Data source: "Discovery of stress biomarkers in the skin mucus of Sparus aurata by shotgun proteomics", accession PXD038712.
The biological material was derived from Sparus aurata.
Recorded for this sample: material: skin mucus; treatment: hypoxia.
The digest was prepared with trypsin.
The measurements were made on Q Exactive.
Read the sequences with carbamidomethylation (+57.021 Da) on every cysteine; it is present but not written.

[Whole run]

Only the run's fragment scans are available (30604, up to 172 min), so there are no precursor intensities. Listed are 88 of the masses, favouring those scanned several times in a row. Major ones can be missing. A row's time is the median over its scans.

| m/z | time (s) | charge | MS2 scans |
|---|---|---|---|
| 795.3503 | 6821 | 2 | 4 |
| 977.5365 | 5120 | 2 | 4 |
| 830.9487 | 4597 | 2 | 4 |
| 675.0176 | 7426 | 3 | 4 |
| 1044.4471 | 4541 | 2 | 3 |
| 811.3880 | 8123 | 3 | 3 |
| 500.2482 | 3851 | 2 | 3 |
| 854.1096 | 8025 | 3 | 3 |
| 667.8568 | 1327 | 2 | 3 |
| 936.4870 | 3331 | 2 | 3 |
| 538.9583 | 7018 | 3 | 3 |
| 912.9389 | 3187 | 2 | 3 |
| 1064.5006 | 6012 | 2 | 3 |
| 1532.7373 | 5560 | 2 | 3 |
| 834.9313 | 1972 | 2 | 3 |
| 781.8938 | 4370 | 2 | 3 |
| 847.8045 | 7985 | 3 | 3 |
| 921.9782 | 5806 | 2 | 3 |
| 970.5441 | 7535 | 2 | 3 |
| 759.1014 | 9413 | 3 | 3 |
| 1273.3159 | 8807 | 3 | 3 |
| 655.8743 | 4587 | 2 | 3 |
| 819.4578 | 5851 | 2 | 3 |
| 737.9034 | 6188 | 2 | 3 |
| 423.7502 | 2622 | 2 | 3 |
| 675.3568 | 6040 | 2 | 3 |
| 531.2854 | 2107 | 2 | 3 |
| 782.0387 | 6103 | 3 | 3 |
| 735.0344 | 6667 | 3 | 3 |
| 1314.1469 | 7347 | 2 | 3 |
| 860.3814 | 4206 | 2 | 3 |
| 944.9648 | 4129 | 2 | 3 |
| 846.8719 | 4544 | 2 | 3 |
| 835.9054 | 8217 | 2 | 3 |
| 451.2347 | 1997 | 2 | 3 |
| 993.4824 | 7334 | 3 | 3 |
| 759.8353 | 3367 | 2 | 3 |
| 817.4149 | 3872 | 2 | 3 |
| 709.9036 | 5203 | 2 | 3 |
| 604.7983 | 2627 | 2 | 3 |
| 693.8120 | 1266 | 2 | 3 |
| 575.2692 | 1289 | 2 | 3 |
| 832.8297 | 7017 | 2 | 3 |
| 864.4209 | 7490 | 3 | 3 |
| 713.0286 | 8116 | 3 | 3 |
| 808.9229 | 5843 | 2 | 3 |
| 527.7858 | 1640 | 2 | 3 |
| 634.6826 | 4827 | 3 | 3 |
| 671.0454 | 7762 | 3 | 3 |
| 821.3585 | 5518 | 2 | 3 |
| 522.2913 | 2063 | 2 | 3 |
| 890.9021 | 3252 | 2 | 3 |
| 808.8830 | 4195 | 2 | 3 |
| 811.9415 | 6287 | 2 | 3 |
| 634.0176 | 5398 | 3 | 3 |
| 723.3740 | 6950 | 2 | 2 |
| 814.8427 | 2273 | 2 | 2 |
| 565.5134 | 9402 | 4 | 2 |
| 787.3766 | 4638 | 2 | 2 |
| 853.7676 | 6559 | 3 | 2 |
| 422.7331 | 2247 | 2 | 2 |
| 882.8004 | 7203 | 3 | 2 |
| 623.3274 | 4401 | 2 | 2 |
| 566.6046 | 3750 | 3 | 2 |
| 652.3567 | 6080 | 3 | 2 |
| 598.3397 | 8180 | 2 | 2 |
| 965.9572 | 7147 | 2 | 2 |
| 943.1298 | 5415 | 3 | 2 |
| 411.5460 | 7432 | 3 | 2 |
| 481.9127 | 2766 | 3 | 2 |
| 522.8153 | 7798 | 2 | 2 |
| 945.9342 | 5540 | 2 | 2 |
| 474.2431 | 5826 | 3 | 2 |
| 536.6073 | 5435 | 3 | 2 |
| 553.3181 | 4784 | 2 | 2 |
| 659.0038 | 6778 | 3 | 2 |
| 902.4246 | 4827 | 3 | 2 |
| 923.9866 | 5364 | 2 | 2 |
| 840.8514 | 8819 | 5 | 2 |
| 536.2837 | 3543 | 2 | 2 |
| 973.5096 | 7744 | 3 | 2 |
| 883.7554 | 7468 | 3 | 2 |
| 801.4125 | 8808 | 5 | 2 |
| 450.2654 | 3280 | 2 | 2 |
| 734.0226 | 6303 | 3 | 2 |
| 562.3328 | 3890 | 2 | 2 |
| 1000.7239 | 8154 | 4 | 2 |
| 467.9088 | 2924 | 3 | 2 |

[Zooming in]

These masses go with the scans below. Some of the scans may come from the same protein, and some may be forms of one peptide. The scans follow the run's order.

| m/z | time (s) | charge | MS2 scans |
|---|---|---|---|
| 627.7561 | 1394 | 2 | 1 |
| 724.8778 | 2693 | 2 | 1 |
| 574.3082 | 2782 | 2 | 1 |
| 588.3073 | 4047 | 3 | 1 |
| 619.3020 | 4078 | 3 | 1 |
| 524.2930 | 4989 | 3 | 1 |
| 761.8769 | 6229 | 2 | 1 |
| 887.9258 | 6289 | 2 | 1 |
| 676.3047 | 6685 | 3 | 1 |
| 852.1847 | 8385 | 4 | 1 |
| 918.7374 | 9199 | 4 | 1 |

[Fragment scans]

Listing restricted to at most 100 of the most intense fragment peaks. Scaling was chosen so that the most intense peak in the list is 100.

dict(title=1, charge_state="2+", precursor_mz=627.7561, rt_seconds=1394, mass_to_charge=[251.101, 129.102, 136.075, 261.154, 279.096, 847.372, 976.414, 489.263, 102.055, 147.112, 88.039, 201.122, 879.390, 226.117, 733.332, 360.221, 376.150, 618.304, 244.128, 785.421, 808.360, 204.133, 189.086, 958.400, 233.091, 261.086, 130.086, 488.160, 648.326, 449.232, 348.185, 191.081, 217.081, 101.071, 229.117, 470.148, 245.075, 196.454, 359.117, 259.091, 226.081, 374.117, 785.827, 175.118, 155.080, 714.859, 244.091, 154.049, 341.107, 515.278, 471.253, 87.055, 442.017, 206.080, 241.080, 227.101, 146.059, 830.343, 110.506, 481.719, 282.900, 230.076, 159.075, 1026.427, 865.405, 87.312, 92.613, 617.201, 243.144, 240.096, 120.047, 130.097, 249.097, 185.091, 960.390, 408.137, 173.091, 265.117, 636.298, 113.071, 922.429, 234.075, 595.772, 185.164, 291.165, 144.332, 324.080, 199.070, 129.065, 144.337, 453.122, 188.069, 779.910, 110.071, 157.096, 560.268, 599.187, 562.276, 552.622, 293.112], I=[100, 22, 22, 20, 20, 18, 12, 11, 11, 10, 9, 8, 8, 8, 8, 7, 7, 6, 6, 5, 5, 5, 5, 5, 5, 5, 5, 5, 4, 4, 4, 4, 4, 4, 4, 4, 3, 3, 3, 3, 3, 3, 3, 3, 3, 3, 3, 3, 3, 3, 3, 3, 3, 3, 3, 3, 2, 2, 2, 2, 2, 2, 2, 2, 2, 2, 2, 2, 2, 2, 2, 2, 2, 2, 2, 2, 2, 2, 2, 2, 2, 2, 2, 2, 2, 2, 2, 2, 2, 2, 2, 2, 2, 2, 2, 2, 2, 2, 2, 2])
Fragment assignments:
m/z 147.112: y1 +K
m/z 261.154: y2 +N
m/z 360.221: y3 +V
m/z 489.263: y4 +E
m/z 618.304: y5 +E
m/z 733.332: y6 +D
m/z 847.372: y7 +N
m/z 976.414: y8 +E
m/z 279.096: b2 +DY
m/z 408.137: b3 +E
m/z 129.102: y1-H2O
m/z 130.086: y1-NH3
m/z 243.144: y2-H2O
m/z 244.128: y2-NH3
m/z 471.253: y4-H2O
m/z 830.343: y7-NH3
m/z 958.400: y8-H2O
m/z 261.086: b2-H2O
m/z 88.039: a1
m/z 251.101: a2
m/z 201.122: EV-CO internal
m/z 217.081: DE-CO internal
m/z 226.081: EN-H2O internal
m/z 229.117: EV internal
m/z 230.076: ND internal
m/z 241.080: EE-H2O internal
m/z 244.091: EN internal
m/z 245.075: DE internal
m/z 259.091: EE internal
m/z 265.117: YE-CO internal
m/z 293.112: YE internal
m/z 341.107: END-H2O internal
m/z 359.117: END internal
m/z 374.117: DEE internal
m/z 488.160: ENDE internal
m/z 87.055: N immonium
m/z 102.055: E immonium
m/z 136.075: Y immonium
First choice: DYENDEEVNK (high, 90%)

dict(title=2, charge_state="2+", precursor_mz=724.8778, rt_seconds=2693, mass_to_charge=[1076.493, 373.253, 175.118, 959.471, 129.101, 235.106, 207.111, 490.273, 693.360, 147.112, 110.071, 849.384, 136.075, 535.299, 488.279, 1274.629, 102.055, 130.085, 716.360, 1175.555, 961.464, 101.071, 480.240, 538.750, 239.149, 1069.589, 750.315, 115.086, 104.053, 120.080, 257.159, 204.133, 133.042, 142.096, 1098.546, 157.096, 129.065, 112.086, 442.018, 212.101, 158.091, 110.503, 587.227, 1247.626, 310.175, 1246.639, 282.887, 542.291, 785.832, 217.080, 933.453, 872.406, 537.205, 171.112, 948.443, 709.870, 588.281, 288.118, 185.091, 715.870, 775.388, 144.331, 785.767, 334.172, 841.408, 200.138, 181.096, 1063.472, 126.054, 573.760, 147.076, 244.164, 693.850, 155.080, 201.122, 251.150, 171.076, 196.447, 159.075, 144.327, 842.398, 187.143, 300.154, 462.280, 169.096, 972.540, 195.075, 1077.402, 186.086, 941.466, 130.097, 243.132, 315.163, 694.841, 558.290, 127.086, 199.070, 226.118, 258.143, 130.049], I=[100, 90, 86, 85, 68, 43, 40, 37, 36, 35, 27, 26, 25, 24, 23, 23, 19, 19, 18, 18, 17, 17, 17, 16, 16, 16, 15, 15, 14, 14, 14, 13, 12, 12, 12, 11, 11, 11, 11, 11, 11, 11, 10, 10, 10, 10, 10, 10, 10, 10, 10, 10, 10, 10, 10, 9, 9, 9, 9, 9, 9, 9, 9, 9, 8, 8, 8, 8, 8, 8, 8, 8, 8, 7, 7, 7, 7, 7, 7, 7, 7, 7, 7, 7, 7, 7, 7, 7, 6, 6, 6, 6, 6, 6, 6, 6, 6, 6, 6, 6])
Fragment assignments:
m/z 175.118: y1 +R
m/z 373.253: y3 +VV
m/z 488.279: y4 +D
m/z 775.388: y7 +GTE
m/z 959.471: y9 +PS
m/z 480.240: y9++
m/z 558.290: y10++ +R
m/z 235.106: b2 +SF
m/z 334.172: b3 +V
m/z 490.273: b4 +R
m/z 961.464: b9
m/z 1076.493: b10 +D
m/z 538.750: b10++
m/z 1175.555: b11 +V
m/z 588.281: b11++
m/z 1274.629: b12 +V
m/z 158.091: y1-NH3
m/z 257.159: y2-NH3
m/z 941.466: y9-H2O
m/z 1098.546: y10-NH3
m/z 207.111: a2
m/z 462.280: a4
m/z 1246.639: a12
m/z 715.870: prec-H2O++
m/z 716.360: prec-NH3++
m/z 157.096: PS-CO internal
m/z 159.075: GT internal
m/z 185.091: PS internal
m/z 288.118: GTE internal
m/z 587.227: PSGTED internal
m/z 102.055: E immonium
m/z 112.086: R-NH3 immonium
m/z 120.080: F immonium
First choice: SFVRPSGTEDVVR (very high, 99%)

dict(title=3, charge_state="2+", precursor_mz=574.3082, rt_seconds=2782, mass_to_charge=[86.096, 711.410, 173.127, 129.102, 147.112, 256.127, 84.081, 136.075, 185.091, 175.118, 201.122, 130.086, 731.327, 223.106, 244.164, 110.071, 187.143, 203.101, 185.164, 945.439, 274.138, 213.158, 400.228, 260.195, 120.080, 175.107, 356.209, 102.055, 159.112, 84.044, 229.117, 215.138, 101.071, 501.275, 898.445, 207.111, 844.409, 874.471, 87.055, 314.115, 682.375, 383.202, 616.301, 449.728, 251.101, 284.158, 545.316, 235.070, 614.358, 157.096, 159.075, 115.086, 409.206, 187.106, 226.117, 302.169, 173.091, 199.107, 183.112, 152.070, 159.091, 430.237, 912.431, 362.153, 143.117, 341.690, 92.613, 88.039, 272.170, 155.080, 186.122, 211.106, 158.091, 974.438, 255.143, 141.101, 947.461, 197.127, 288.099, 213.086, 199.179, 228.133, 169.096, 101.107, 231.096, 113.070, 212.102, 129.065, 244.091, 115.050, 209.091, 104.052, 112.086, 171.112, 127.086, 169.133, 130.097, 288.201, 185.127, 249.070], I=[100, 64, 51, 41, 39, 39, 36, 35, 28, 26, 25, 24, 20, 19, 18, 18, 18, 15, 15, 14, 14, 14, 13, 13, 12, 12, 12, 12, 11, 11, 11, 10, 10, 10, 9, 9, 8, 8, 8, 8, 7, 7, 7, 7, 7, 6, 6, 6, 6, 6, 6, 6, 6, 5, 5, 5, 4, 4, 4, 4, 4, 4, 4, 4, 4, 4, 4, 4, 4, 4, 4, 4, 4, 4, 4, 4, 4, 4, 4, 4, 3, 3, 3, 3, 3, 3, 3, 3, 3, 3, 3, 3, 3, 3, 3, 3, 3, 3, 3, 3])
Fragment assignments:
m/z 175.118: y1 +R
m/z 400.228: y3 +PQ
m/z 614.358: y5 +TI
m/z 711.410: y6 +P
m/z 356.209: y6++
m/z 874.471: y7 +Y
m/z 203.101: b2 +TT
m/z 274.138: b3 +A
m/z 158.091: y1-NH3
m/z 383.202: y3-NH3
m/z 185.091: b2-H2O
m/z 256.127: b3-H2O
m/z 175.107: a2
m/z 84.044: Q-NH3 immonium
m/z 86.096: L/I immonium
m/z 101.071: Q immonium
m/z 112.086: R-NH3 immonium
m/z 136.075: Y immonium
First choice: TTAYPTIPQR (very high, 98%)

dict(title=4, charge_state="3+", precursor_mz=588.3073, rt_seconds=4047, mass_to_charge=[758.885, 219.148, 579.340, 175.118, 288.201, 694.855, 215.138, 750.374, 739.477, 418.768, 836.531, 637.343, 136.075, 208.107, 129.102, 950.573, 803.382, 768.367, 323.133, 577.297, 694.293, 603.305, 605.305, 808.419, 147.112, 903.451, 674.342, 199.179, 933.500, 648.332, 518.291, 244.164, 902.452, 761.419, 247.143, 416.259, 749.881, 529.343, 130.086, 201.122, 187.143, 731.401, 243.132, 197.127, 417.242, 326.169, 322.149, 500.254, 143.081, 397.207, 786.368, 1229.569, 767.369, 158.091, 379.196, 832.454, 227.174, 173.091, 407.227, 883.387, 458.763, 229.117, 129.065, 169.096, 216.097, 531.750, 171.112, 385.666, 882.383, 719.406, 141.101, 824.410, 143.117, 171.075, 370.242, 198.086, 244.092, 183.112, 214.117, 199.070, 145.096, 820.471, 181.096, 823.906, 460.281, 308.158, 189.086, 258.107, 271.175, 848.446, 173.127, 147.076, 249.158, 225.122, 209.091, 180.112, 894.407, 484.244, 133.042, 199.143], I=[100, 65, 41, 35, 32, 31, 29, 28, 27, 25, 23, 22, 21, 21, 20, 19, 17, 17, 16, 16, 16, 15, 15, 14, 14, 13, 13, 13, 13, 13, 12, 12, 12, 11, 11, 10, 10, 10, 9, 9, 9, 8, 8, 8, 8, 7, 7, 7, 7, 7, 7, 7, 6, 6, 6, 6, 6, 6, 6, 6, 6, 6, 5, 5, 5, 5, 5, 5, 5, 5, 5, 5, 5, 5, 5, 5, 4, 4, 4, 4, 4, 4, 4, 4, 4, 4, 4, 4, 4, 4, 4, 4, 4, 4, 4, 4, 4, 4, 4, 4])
Fragment assignments:
m/z 175.118: y1 +R
m/z 288.201: y2 +I
m/z 417.242: y3 +E
m/z 518.291: y4 +T
m/z 731.401: y6 +NV
m/z 903.451: y8 +GD
m/z 637.343: y11++ +TLR
m/z 694.855: y12++ +D
m/z 758.885: y13++ +Q
m/z 808.419: y14++ +V
m/z 247.143: b2 +FV
m/z 158.091: y1-NH3
m/z 271.175: y2-NH3
m/z 749.881: y13-H2O++
m/z 750.374: y13-NH3++
m/z 219.148: a2
First choice: FVQDTLRGDNVTEIR (very high, 99%)

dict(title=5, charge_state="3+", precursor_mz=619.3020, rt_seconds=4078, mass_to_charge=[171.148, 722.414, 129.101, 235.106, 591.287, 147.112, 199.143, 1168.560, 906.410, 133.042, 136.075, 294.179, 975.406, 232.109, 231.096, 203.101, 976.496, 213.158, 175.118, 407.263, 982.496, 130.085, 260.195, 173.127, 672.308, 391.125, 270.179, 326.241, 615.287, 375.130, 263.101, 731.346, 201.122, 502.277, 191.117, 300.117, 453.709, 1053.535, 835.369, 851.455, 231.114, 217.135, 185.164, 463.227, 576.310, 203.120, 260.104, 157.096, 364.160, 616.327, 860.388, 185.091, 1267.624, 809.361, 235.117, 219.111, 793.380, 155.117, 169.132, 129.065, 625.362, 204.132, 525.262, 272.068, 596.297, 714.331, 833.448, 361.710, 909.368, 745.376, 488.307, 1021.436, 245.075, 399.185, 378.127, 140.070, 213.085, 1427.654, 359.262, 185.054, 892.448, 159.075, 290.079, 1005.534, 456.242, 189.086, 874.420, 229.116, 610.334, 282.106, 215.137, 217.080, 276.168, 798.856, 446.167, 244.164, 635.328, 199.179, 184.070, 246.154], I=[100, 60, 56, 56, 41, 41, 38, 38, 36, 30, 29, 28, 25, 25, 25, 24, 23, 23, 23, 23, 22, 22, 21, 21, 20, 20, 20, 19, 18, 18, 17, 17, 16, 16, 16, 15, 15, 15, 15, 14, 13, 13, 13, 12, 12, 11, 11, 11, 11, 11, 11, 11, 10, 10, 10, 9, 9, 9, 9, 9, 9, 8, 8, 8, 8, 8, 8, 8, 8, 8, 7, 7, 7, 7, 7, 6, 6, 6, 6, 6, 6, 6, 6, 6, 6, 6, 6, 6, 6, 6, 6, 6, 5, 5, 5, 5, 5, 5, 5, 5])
Fragment assignments:
m/z 147.112: y1 +K
m/z 260.195: y2 +I
m/z 359.262: y3 +V
m/z 488.307: y4 +E
m/z 625.362: y5 +H
m/z 722.414: y6 +P
m/z 361.710: y6++
m/z 851.455: y7 +E
m/z 982.496: y8 +M
m/z 1053.535: y9 +A
m/z 1168.560: y10 +D
m/z 1267.624: y11 +V
m/z 1427.654: y12 +C
m/z 714.331: y12++
m/z 199.143: b2 +VV
m/z 798.856: b14++
m/z 129.101: y1-H2O
m/z 130.085: y1-NH3
m/z 833.448: y7-H2O
m/z 171.148: a2
m/z 364.160: EPH internal
m/z 375.130: CVD internal
m/z 391.125: TEC internal
m/z 446.167: CVDA internal
m/z 463.227: PHEV internal
m/z 576.310: PHEVI internal
m/z 133.042: C(cam) immonium
First choice: VVTECVDAMEPHEVIK (very high, 99%)
Probably co-isolated: AFDPSMPSTMR/2 at m/z 620.28, with y1 175.118, b2 219.111, y5 591.287, y7 809.361, y8 906.410, y9 1021.436

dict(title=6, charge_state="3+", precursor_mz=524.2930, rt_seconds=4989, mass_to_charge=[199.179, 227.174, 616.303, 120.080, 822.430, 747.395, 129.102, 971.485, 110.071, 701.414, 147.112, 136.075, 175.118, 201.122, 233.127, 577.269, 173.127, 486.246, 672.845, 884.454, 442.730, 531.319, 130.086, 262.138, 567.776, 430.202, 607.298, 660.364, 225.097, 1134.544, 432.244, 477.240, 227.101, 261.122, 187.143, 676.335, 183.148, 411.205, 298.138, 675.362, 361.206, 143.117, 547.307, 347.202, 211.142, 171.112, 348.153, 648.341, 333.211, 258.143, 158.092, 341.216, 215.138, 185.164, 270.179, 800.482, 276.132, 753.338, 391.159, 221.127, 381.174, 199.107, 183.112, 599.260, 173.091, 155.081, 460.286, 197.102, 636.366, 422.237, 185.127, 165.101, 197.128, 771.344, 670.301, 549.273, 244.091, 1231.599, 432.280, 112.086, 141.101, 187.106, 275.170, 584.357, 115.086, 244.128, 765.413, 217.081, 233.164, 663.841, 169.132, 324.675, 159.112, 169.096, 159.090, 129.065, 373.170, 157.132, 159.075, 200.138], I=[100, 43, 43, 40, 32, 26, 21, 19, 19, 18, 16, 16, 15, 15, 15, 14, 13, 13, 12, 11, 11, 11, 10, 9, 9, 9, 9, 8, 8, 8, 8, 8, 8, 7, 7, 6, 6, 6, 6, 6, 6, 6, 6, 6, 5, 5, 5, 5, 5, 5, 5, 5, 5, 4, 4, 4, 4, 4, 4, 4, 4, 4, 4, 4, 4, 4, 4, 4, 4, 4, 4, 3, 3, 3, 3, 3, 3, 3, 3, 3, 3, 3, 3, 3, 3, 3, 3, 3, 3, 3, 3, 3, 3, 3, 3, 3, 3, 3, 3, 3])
Fragment assignments:
m/z 175.118: y1 +R
m/z 347.202: y3 +TA
m/z 460.286: y4 +I
m/z 531.319: y5 +A
m/z 660.364: y6 +E
m/z 747.395: y7 +S
m/z 884.454: y8 +H
m/z 442.730: y8++
m/z 971.485: y9 +S
m/z 486.246: y9++
m/z 1134.544: y10 +Y
m/z 567.776: y10++
m/z 1231.599: y11 +P
m/z 616.303: y11++
m/z 411.205: y11+++
m/z 672.845: y12++ +L
m/z 227.174: b2 +LI
m/z 158.092: y1-NH3
m/z 165.101: y3-H2O++
m/z 477.240: y9-H2O++
m/z 607.298: y11-H2O++
m/z 663.841: y12-H2O++
m/z 199.179: a2
m/z 155.081: TA-H2O internal
m/z 157.132: AI-CO internal
m/z 173.091: TA internal
m/z 183.148: LP-CO internal
m/z 185.127: AI internal
m/z 187.143: IT-CO internal
m/z 197.102: SH-CO internal
m/z 197.128: IT-H2O internal
m/z 211.142: LP internal
m/z 215.138: IT internal
m/z 217.081: SE internal
m/z 225.097: SH internal
m/z 233.127: PY-CO internal
m/z 261.122: PY internal
m/z 348.153: PYS internal
m/z 110.071: H immonium
m/z 112.086: R-NH3 immonium
m/z 136.075: Y immonium
First choice: LILPYSHSEAITAR (very high, 99%)

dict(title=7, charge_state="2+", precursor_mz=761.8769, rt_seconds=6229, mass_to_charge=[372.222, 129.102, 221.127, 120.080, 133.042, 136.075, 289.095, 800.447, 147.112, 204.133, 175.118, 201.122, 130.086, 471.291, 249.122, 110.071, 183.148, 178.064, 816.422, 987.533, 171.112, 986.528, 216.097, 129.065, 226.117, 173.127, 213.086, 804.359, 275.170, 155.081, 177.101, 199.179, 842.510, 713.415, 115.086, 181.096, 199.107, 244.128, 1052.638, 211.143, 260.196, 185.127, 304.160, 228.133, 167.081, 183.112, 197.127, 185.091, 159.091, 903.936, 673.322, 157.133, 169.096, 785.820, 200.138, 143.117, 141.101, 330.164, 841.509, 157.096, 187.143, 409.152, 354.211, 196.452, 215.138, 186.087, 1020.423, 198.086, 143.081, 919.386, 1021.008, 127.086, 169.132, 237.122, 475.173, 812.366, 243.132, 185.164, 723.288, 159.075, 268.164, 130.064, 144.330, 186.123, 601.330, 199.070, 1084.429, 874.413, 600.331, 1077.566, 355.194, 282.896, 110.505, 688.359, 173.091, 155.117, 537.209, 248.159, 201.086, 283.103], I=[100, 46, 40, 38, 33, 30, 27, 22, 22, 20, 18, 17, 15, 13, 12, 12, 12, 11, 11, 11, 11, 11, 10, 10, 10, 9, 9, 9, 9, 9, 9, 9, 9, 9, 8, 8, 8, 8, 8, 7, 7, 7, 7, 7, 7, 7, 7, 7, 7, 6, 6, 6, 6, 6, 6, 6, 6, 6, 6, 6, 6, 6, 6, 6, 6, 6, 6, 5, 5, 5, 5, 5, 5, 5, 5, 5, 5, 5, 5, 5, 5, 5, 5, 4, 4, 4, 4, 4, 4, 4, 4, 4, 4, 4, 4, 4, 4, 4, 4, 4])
Fragment assignments:
m/z 147.112: y1 +K
m/z 204.133: y2 +G
m/z 275.170: y3 +A
m/z 372.222: y4 +P
m/z 471.291: y5 +V
m/z 600.331: y6 +E
m/z 713.415: y7 +I
m/z 800.447: y8 +S
m/z 986.528: y9 +W
m/z 249.122: b2 +TF
m/z 409.152: b3 +C
m/z 537.209: b4 +Q
m/z 723.288: b5 +W
m/z 129.102: y1-H2O
m/z 130.086: y1-NH3
m/z 186.123: y2-H2O
m/z 354.211: y4-H2O
m/z 355.194: y4-NH3
m/z 221.127: a2
m/z 226.117: PAG internal
m/z 268.164: VPA internal
m/z 330.164: SIE internal
m/z 475.173: CQW internal
m/z 120.080: F immonium
m/z 133.042: C(cam) immonium
m/z 159.091: W immonium
m/z 987.533: y9 iso1
First choice: TFCQWSIEVPAGK (high, 90%)

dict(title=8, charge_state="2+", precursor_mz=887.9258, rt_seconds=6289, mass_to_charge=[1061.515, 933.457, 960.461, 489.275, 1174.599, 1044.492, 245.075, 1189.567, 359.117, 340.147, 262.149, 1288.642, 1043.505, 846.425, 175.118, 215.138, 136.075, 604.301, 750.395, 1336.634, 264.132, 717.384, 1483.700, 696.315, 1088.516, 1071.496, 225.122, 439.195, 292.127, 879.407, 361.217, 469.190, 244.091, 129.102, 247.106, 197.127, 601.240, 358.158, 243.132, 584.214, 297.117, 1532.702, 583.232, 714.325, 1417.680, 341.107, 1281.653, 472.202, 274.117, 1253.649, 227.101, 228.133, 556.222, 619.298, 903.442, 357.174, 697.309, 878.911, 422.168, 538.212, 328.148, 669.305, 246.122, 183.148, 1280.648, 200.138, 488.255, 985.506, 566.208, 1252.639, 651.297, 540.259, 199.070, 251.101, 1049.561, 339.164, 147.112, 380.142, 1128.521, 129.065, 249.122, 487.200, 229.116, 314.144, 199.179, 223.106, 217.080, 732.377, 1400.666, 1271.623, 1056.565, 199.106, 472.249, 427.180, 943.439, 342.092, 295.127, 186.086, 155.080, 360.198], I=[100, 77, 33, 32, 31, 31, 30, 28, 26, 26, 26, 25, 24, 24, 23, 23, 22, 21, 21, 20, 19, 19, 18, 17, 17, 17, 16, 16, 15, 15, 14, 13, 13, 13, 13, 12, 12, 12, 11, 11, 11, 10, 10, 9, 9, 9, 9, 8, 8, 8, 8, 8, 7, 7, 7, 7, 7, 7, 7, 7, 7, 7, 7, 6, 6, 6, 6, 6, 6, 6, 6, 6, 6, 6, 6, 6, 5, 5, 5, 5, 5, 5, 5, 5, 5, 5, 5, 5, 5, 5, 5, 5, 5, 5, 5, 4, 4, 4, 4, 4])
Fragment assignments:
m/z 175.118: y1 +R
m/z 360.198: y3 +QG
m/z 488.255: y4 +Q
m/z 619.298: y5 +M
m/z 732.377: y6 +L
m/z 846.425: y7 +N
m/z 903.442: y8 +G
m/z 960.461: y9 +G
m/z 1088.516: y10 +Q
m/z 1189.567: y11 +T
m/z 1336.634: y12 +F
m/z 1483.700: y13 +F
m/z 292.127: b2 +QY
m/z 439.195: b3 +F
m/z 943.439: y9-NH3
m/z 1071.496: y10-NH3
m/z 274.117: b2-H2O
m/z 422.168: b3-NH3
m/z 669.305: b5-H2O
m/z 264.132: a2
m/z 878.911: prec-H2O++
m/z 879.407: prec-NH3++
m/z 314.144: QQG internal
m/z 136.075: Y immonium
First choice: QYFFTQGGNLMQQGR (high, 90%)

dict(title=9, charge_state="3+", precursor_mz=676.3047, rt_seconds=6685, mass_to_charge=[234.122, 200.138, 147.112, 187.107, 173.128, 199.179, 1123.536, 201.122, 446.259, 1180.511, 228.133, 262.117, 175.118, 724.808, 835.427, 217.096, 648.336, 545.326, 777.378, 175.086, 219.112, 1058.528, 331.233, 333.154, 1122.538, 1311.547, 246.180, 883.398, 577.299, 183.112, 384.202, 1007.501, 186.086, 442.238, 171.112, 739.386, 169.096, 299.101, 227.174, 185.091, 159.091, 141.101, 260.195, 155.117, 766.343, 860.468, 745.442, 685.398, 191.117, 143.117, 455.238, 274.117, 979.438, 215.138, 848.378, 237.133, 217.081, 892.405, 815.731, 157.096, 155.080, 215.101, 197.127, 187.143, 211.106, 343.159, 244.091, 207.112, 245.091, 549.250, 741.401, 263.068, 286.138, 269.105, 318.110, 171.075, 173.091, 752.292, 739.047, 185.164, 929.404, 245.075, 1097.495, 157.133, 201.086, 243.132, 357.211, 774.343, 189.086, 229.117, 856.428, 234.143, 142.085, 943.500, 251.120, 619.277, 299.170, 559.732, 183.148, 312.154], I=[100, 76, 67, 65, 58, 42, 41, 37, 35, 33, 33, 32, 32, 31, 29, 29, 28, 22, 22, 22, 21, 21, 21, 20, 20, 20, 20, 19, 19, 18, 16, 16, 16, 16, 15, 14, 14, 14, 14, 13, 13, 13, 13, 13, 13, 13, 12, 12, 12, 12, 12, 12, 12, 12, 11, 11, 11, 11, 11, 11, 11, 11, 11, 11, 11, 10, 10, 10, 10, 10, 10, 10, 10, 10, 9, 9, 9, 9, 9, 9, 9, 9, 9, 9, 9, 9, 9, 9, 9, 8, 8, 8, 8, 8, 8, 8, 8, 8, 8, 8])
Fragment assignments:
m/z 147.112: y1 +K
m/z 260.195: y2 +I
m/z 331.233: y3 +A
m/z 446.259: y4 +D
m/z 577.299: y5 +M
m/z 648.336: y6 +A
m/z 777.378: y7 +E
m/z 892.405: y8 +D
m/z 979.438: y9 +S
m/z 1180.511: y11 +SN
m/z 1311.547: y12 +M
m/z 724.808: y13++ +H
m/z 774.343: y14++ +V
m/z 883.398: y16++ +AF
m/z 262.117: b2 +NF
m/z 333.154: b3 +A
m/z 245.091: b2-NH3
m/z 559.732: b10-NH3++
m/z 234.122: a2
m/z 318.110: AMD internal
m/z 384.202: FVH internal
m/z 455.238: AFVH internal
First choice: NFAFVHMSNSDEAMDAIK (very high, 99%)

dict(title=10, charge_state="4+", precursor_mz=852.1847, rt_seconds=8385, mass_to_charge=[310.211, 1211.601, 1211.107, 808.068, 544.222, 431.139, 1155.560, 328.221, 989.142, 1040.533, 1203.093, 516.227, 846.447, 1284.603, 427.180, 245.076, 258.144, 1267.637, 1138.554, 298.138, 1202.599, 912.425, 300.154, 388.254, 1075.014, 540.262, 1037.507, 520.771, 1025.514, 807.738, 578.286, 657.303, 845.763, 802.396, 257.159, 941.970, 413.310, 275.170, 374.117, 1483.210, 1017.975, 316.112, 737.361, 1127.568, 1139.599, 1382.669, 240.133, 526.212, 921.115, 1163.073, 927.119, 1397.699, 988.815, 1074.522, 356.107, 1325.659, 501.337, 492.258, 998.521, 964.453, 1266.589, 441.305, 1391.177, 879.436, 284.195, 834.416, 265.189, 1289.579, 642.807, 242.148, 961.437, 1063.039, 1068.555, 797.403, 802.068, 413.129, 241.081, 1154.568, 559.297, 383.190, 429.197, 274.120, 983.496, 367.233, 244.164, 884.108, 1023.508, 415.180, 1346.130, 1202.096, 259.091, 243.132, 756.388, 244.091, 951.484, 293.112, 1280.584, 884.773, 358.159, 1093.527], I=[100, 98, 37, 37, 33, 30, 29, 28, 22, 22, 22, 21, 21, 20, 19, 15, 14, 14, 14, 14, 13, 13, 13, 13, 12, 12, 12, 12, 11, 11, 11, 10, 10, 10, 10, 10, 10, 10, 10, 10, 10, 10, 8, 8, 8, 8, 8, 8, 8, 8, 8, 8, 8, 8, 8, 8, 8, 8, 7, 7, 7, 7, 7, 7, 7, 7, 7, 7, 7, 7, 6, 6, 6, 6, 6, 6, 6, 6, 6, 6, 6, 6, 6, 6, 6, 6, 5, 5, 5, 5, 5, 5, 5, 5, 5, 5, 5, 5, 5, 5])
Fragment assignments:
m/z 275.170: y2 +QK
m/z 388.254: y3 +L
m/z 501.337: y4 +I
m/z 846.447: y7 +SEE
m/z 492.258: y8++ +H
m/z 1040.533: y9 +G
m/z 520.771: y9++
m/z 1155.560: y10 +N[+0.9840]
m/z 578.286: y10++
m/z 1284.603: y11 +E
m/z 642.807: y11++
m/z 1397.699: y12 +I
m/z 941.970: y16++
m/z 998.521: y17++ +I
m/z 1063.039: y18++ +E
m/z 1127.568: y19++ +E
m/z 1163.073: y20++ +A
m/z 1211.601: y21++ +P
m/z 808.068: y21+++
m/z 845.763: y22+++ +L
m/z 1325.659: y23++ +D
m/z 884.108: y23+++
m/z 927.119: y24+++ +E
m/z 1483.210: y26++ +GE
m/z 989.142: y26+++
m/z 328.221: b3 +ITI
m/z 441.305: b4 +I
m/z 257.159: y2-H2O
m/z 258.144: y2-NH3
m/z 1023.508: y9-NH3
m/z 1266.589: y11-H2O
m/z 1154.568: y20-NH3++
m/z 1202.599: y21-H2O++
m/z 310.211: b3-H2O
m/z 1203.093: b22-H2O++
m/z 413.310: a4
m/z 241.081: EE-H2O internal
m/z 242.148: LQ internal
m/z 243.132: EI internal
m/z 245.076: ED internal
m/z 259.091: EE internal
m/z 284.195: IIG internal
m/z 298.138: PAE internal
m/z 300.154: IGE internal
m/z 316.112: GEE internal
m/z 356.107: EED-H2O internal
m/z 358.159: EDL internal
m/z 374.117: EED internal
m/z 415.180: IEN[+0.9840]G internal
m/z 427.180: PAEE internal
m/z 429.197: IGEE internal
m/z 431.139: GEED internal
m/z 540.262: PAEEI internal
First choice: ITIIGEEDLPAEEIKEDLIEN[+0.9840]GHSEEILQK (very high, 99%)

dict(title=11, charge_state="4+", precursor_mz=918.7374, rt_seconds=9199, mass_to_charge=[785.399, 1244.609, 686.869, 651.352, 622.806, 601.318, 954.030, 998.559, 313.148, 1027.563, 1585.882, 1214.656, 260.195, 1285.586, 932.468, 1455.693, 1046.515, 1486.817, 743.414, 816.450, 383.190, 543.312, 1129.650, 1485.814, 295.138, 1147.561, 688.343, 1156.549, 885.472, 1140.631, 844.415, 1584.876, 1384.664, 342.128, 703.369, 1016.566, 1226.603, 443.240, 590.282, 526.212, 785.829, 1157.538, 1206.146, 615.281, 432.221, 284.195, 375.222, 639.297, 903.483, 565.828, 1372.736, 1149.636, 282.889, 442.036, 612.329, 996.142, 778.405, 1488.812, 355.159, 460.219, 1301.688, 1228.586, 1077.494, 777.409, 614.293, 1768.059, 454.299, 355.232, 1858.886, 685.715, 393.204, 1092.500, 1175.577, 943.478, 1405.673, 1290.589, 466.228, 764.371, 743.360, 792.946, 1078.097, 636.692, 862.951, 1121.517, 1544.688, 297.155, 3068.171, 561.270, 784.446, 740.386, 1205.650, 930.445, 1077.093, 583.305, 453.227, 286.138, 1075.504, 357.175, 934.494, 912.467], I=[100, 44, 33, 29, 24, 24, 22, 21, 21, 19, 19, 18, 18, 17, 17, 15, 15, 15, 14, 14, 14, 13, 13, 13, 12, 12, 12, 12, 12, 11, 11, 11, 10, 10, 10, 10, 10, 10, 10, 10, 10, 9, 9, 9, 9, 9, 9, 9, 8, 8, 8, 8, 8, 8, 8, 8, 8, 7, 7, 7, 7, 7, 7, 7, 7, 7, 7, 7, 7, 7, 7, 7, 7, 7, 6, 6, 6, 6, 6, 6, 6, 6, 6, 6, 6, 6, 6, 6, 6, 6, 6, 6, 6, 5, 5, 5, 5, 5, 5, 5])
Fragment assignments:
m/z 260.195: y2 +LK
m/z 375.222: y3 +D
m/z 601.318: y5 +PE
m/z 688.343: y6 +S
m/z 785.399: y7 +P
m/z 393.204: y7++
m/z 932.468: y8 +F
m/z 1046.515: y9 +N
m/z 1147.561: y10 +T
m/z 1244.609: y11 +P
m/z 622.806: y11++
m/z 1858.886: y17
m/z 453.227: b4
m/z 590.282: b5 +H
m/z 703.369: b6 +L
m/z 816.450: b7 +I
m/z 903.483: b8 +S
m/z 1016.566: b9 +I
m/z 1129.650: b10 +L
m/z 1301.688: b12 +GD
m/z 651.352: b12++
m/z 1372.736: b13 +A
m/z 686.869: b13++
m/z 1485.814: b14 +L
m/z 743.414: b14++
m/z 1584.876: b15 +V
m/z 792.946: b15++
m/z 1214.656: b23++
m/z 583.305: y5-H2O
m/z 1226.603: y11-H2O
m/z 614.293: y11-NH3++
m/z 885.472: b8-H2O
m/z 443.240: b8-H2O++
m/z 998.559: b9-H2O
m/z 1140.631: b22-NH3++
m/z 1205.650: b23-H2O++
m/z 1206.146: b23-NH3++
m/z 284.195: ILG internal
m/z 286.138: LGD internal
m/z 295.138: PTN-H2O internal
m/z 313.148: PTN internal
m/z 342.128: PED internal
m/z 357.175: LGDA internal
m/z 383.190: PLGD internal
m/z 460.219: PTNF internal
m/z 526.212: PSPED internal
m/z 615.281: PLGDTM internal
m/z 639.297: PSPEDL internal
m/z 1486.817: b14 iso1
m/z 1585.882: b15 iso1
First choice: LMAHHLISILGDALVTKPLGDTMPTNFPSPEDLK (very high, 99%)

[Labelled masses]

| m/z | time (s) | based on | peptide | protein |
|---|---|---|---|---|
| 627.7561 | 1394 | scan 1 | DYENDEEVNK | TRAPPC3 |
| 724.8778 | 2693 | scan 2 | SFVRPSGTEDVVR | PGM3 |
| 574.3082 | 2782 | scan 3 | TTAYPTIPQR | zc3h14 |
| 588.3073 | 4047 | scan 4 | FVQDTLRGDNVTEIR | TRAPPC3 |
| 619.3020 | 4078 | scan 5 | VVTECVDAMEPHEVIK | BPNT1 |
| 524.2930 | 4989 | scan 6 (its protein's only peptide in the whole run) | LILPYSHSEAITAR | MYO9B (rests on one peptide) |
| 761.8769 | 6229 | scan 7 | TFCQWSIEVPAGK | st14a |
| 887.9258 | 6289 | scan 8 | QYFFTQGGNLMQQGR | APPL1 |
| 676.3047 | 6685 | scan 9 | NFAFVHMSNSDEAMDAIK | a variant or close relative of RNA binding motif protein 4.3 (A0A671XUQ8) |
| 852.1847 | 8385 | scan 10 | ITIIGEEDLPAEEIKEDLIEN[+0.9840]GHSEEILQK | BPNT1 |
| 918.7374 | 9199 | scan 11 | LMAHHLISILGDALVTKPLGDTMPTNFPSPEDLK | PLCD1 |

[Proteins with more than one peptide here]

- Scans 1 and 4: 2 peptides of Trafficking protein particle complex subunit (TRAPPC3, A0A671XZ51). These scans cover residues 22-31 and 151-165 of its 181 residues.
- Scans 5 and 10: 2 peptides of 3'(2'),5'-bisphosphate nucleotidase 1 (BPNT1, A0A671XM87). These scans cover residues 69-98 and 230-245 of its 337 residues.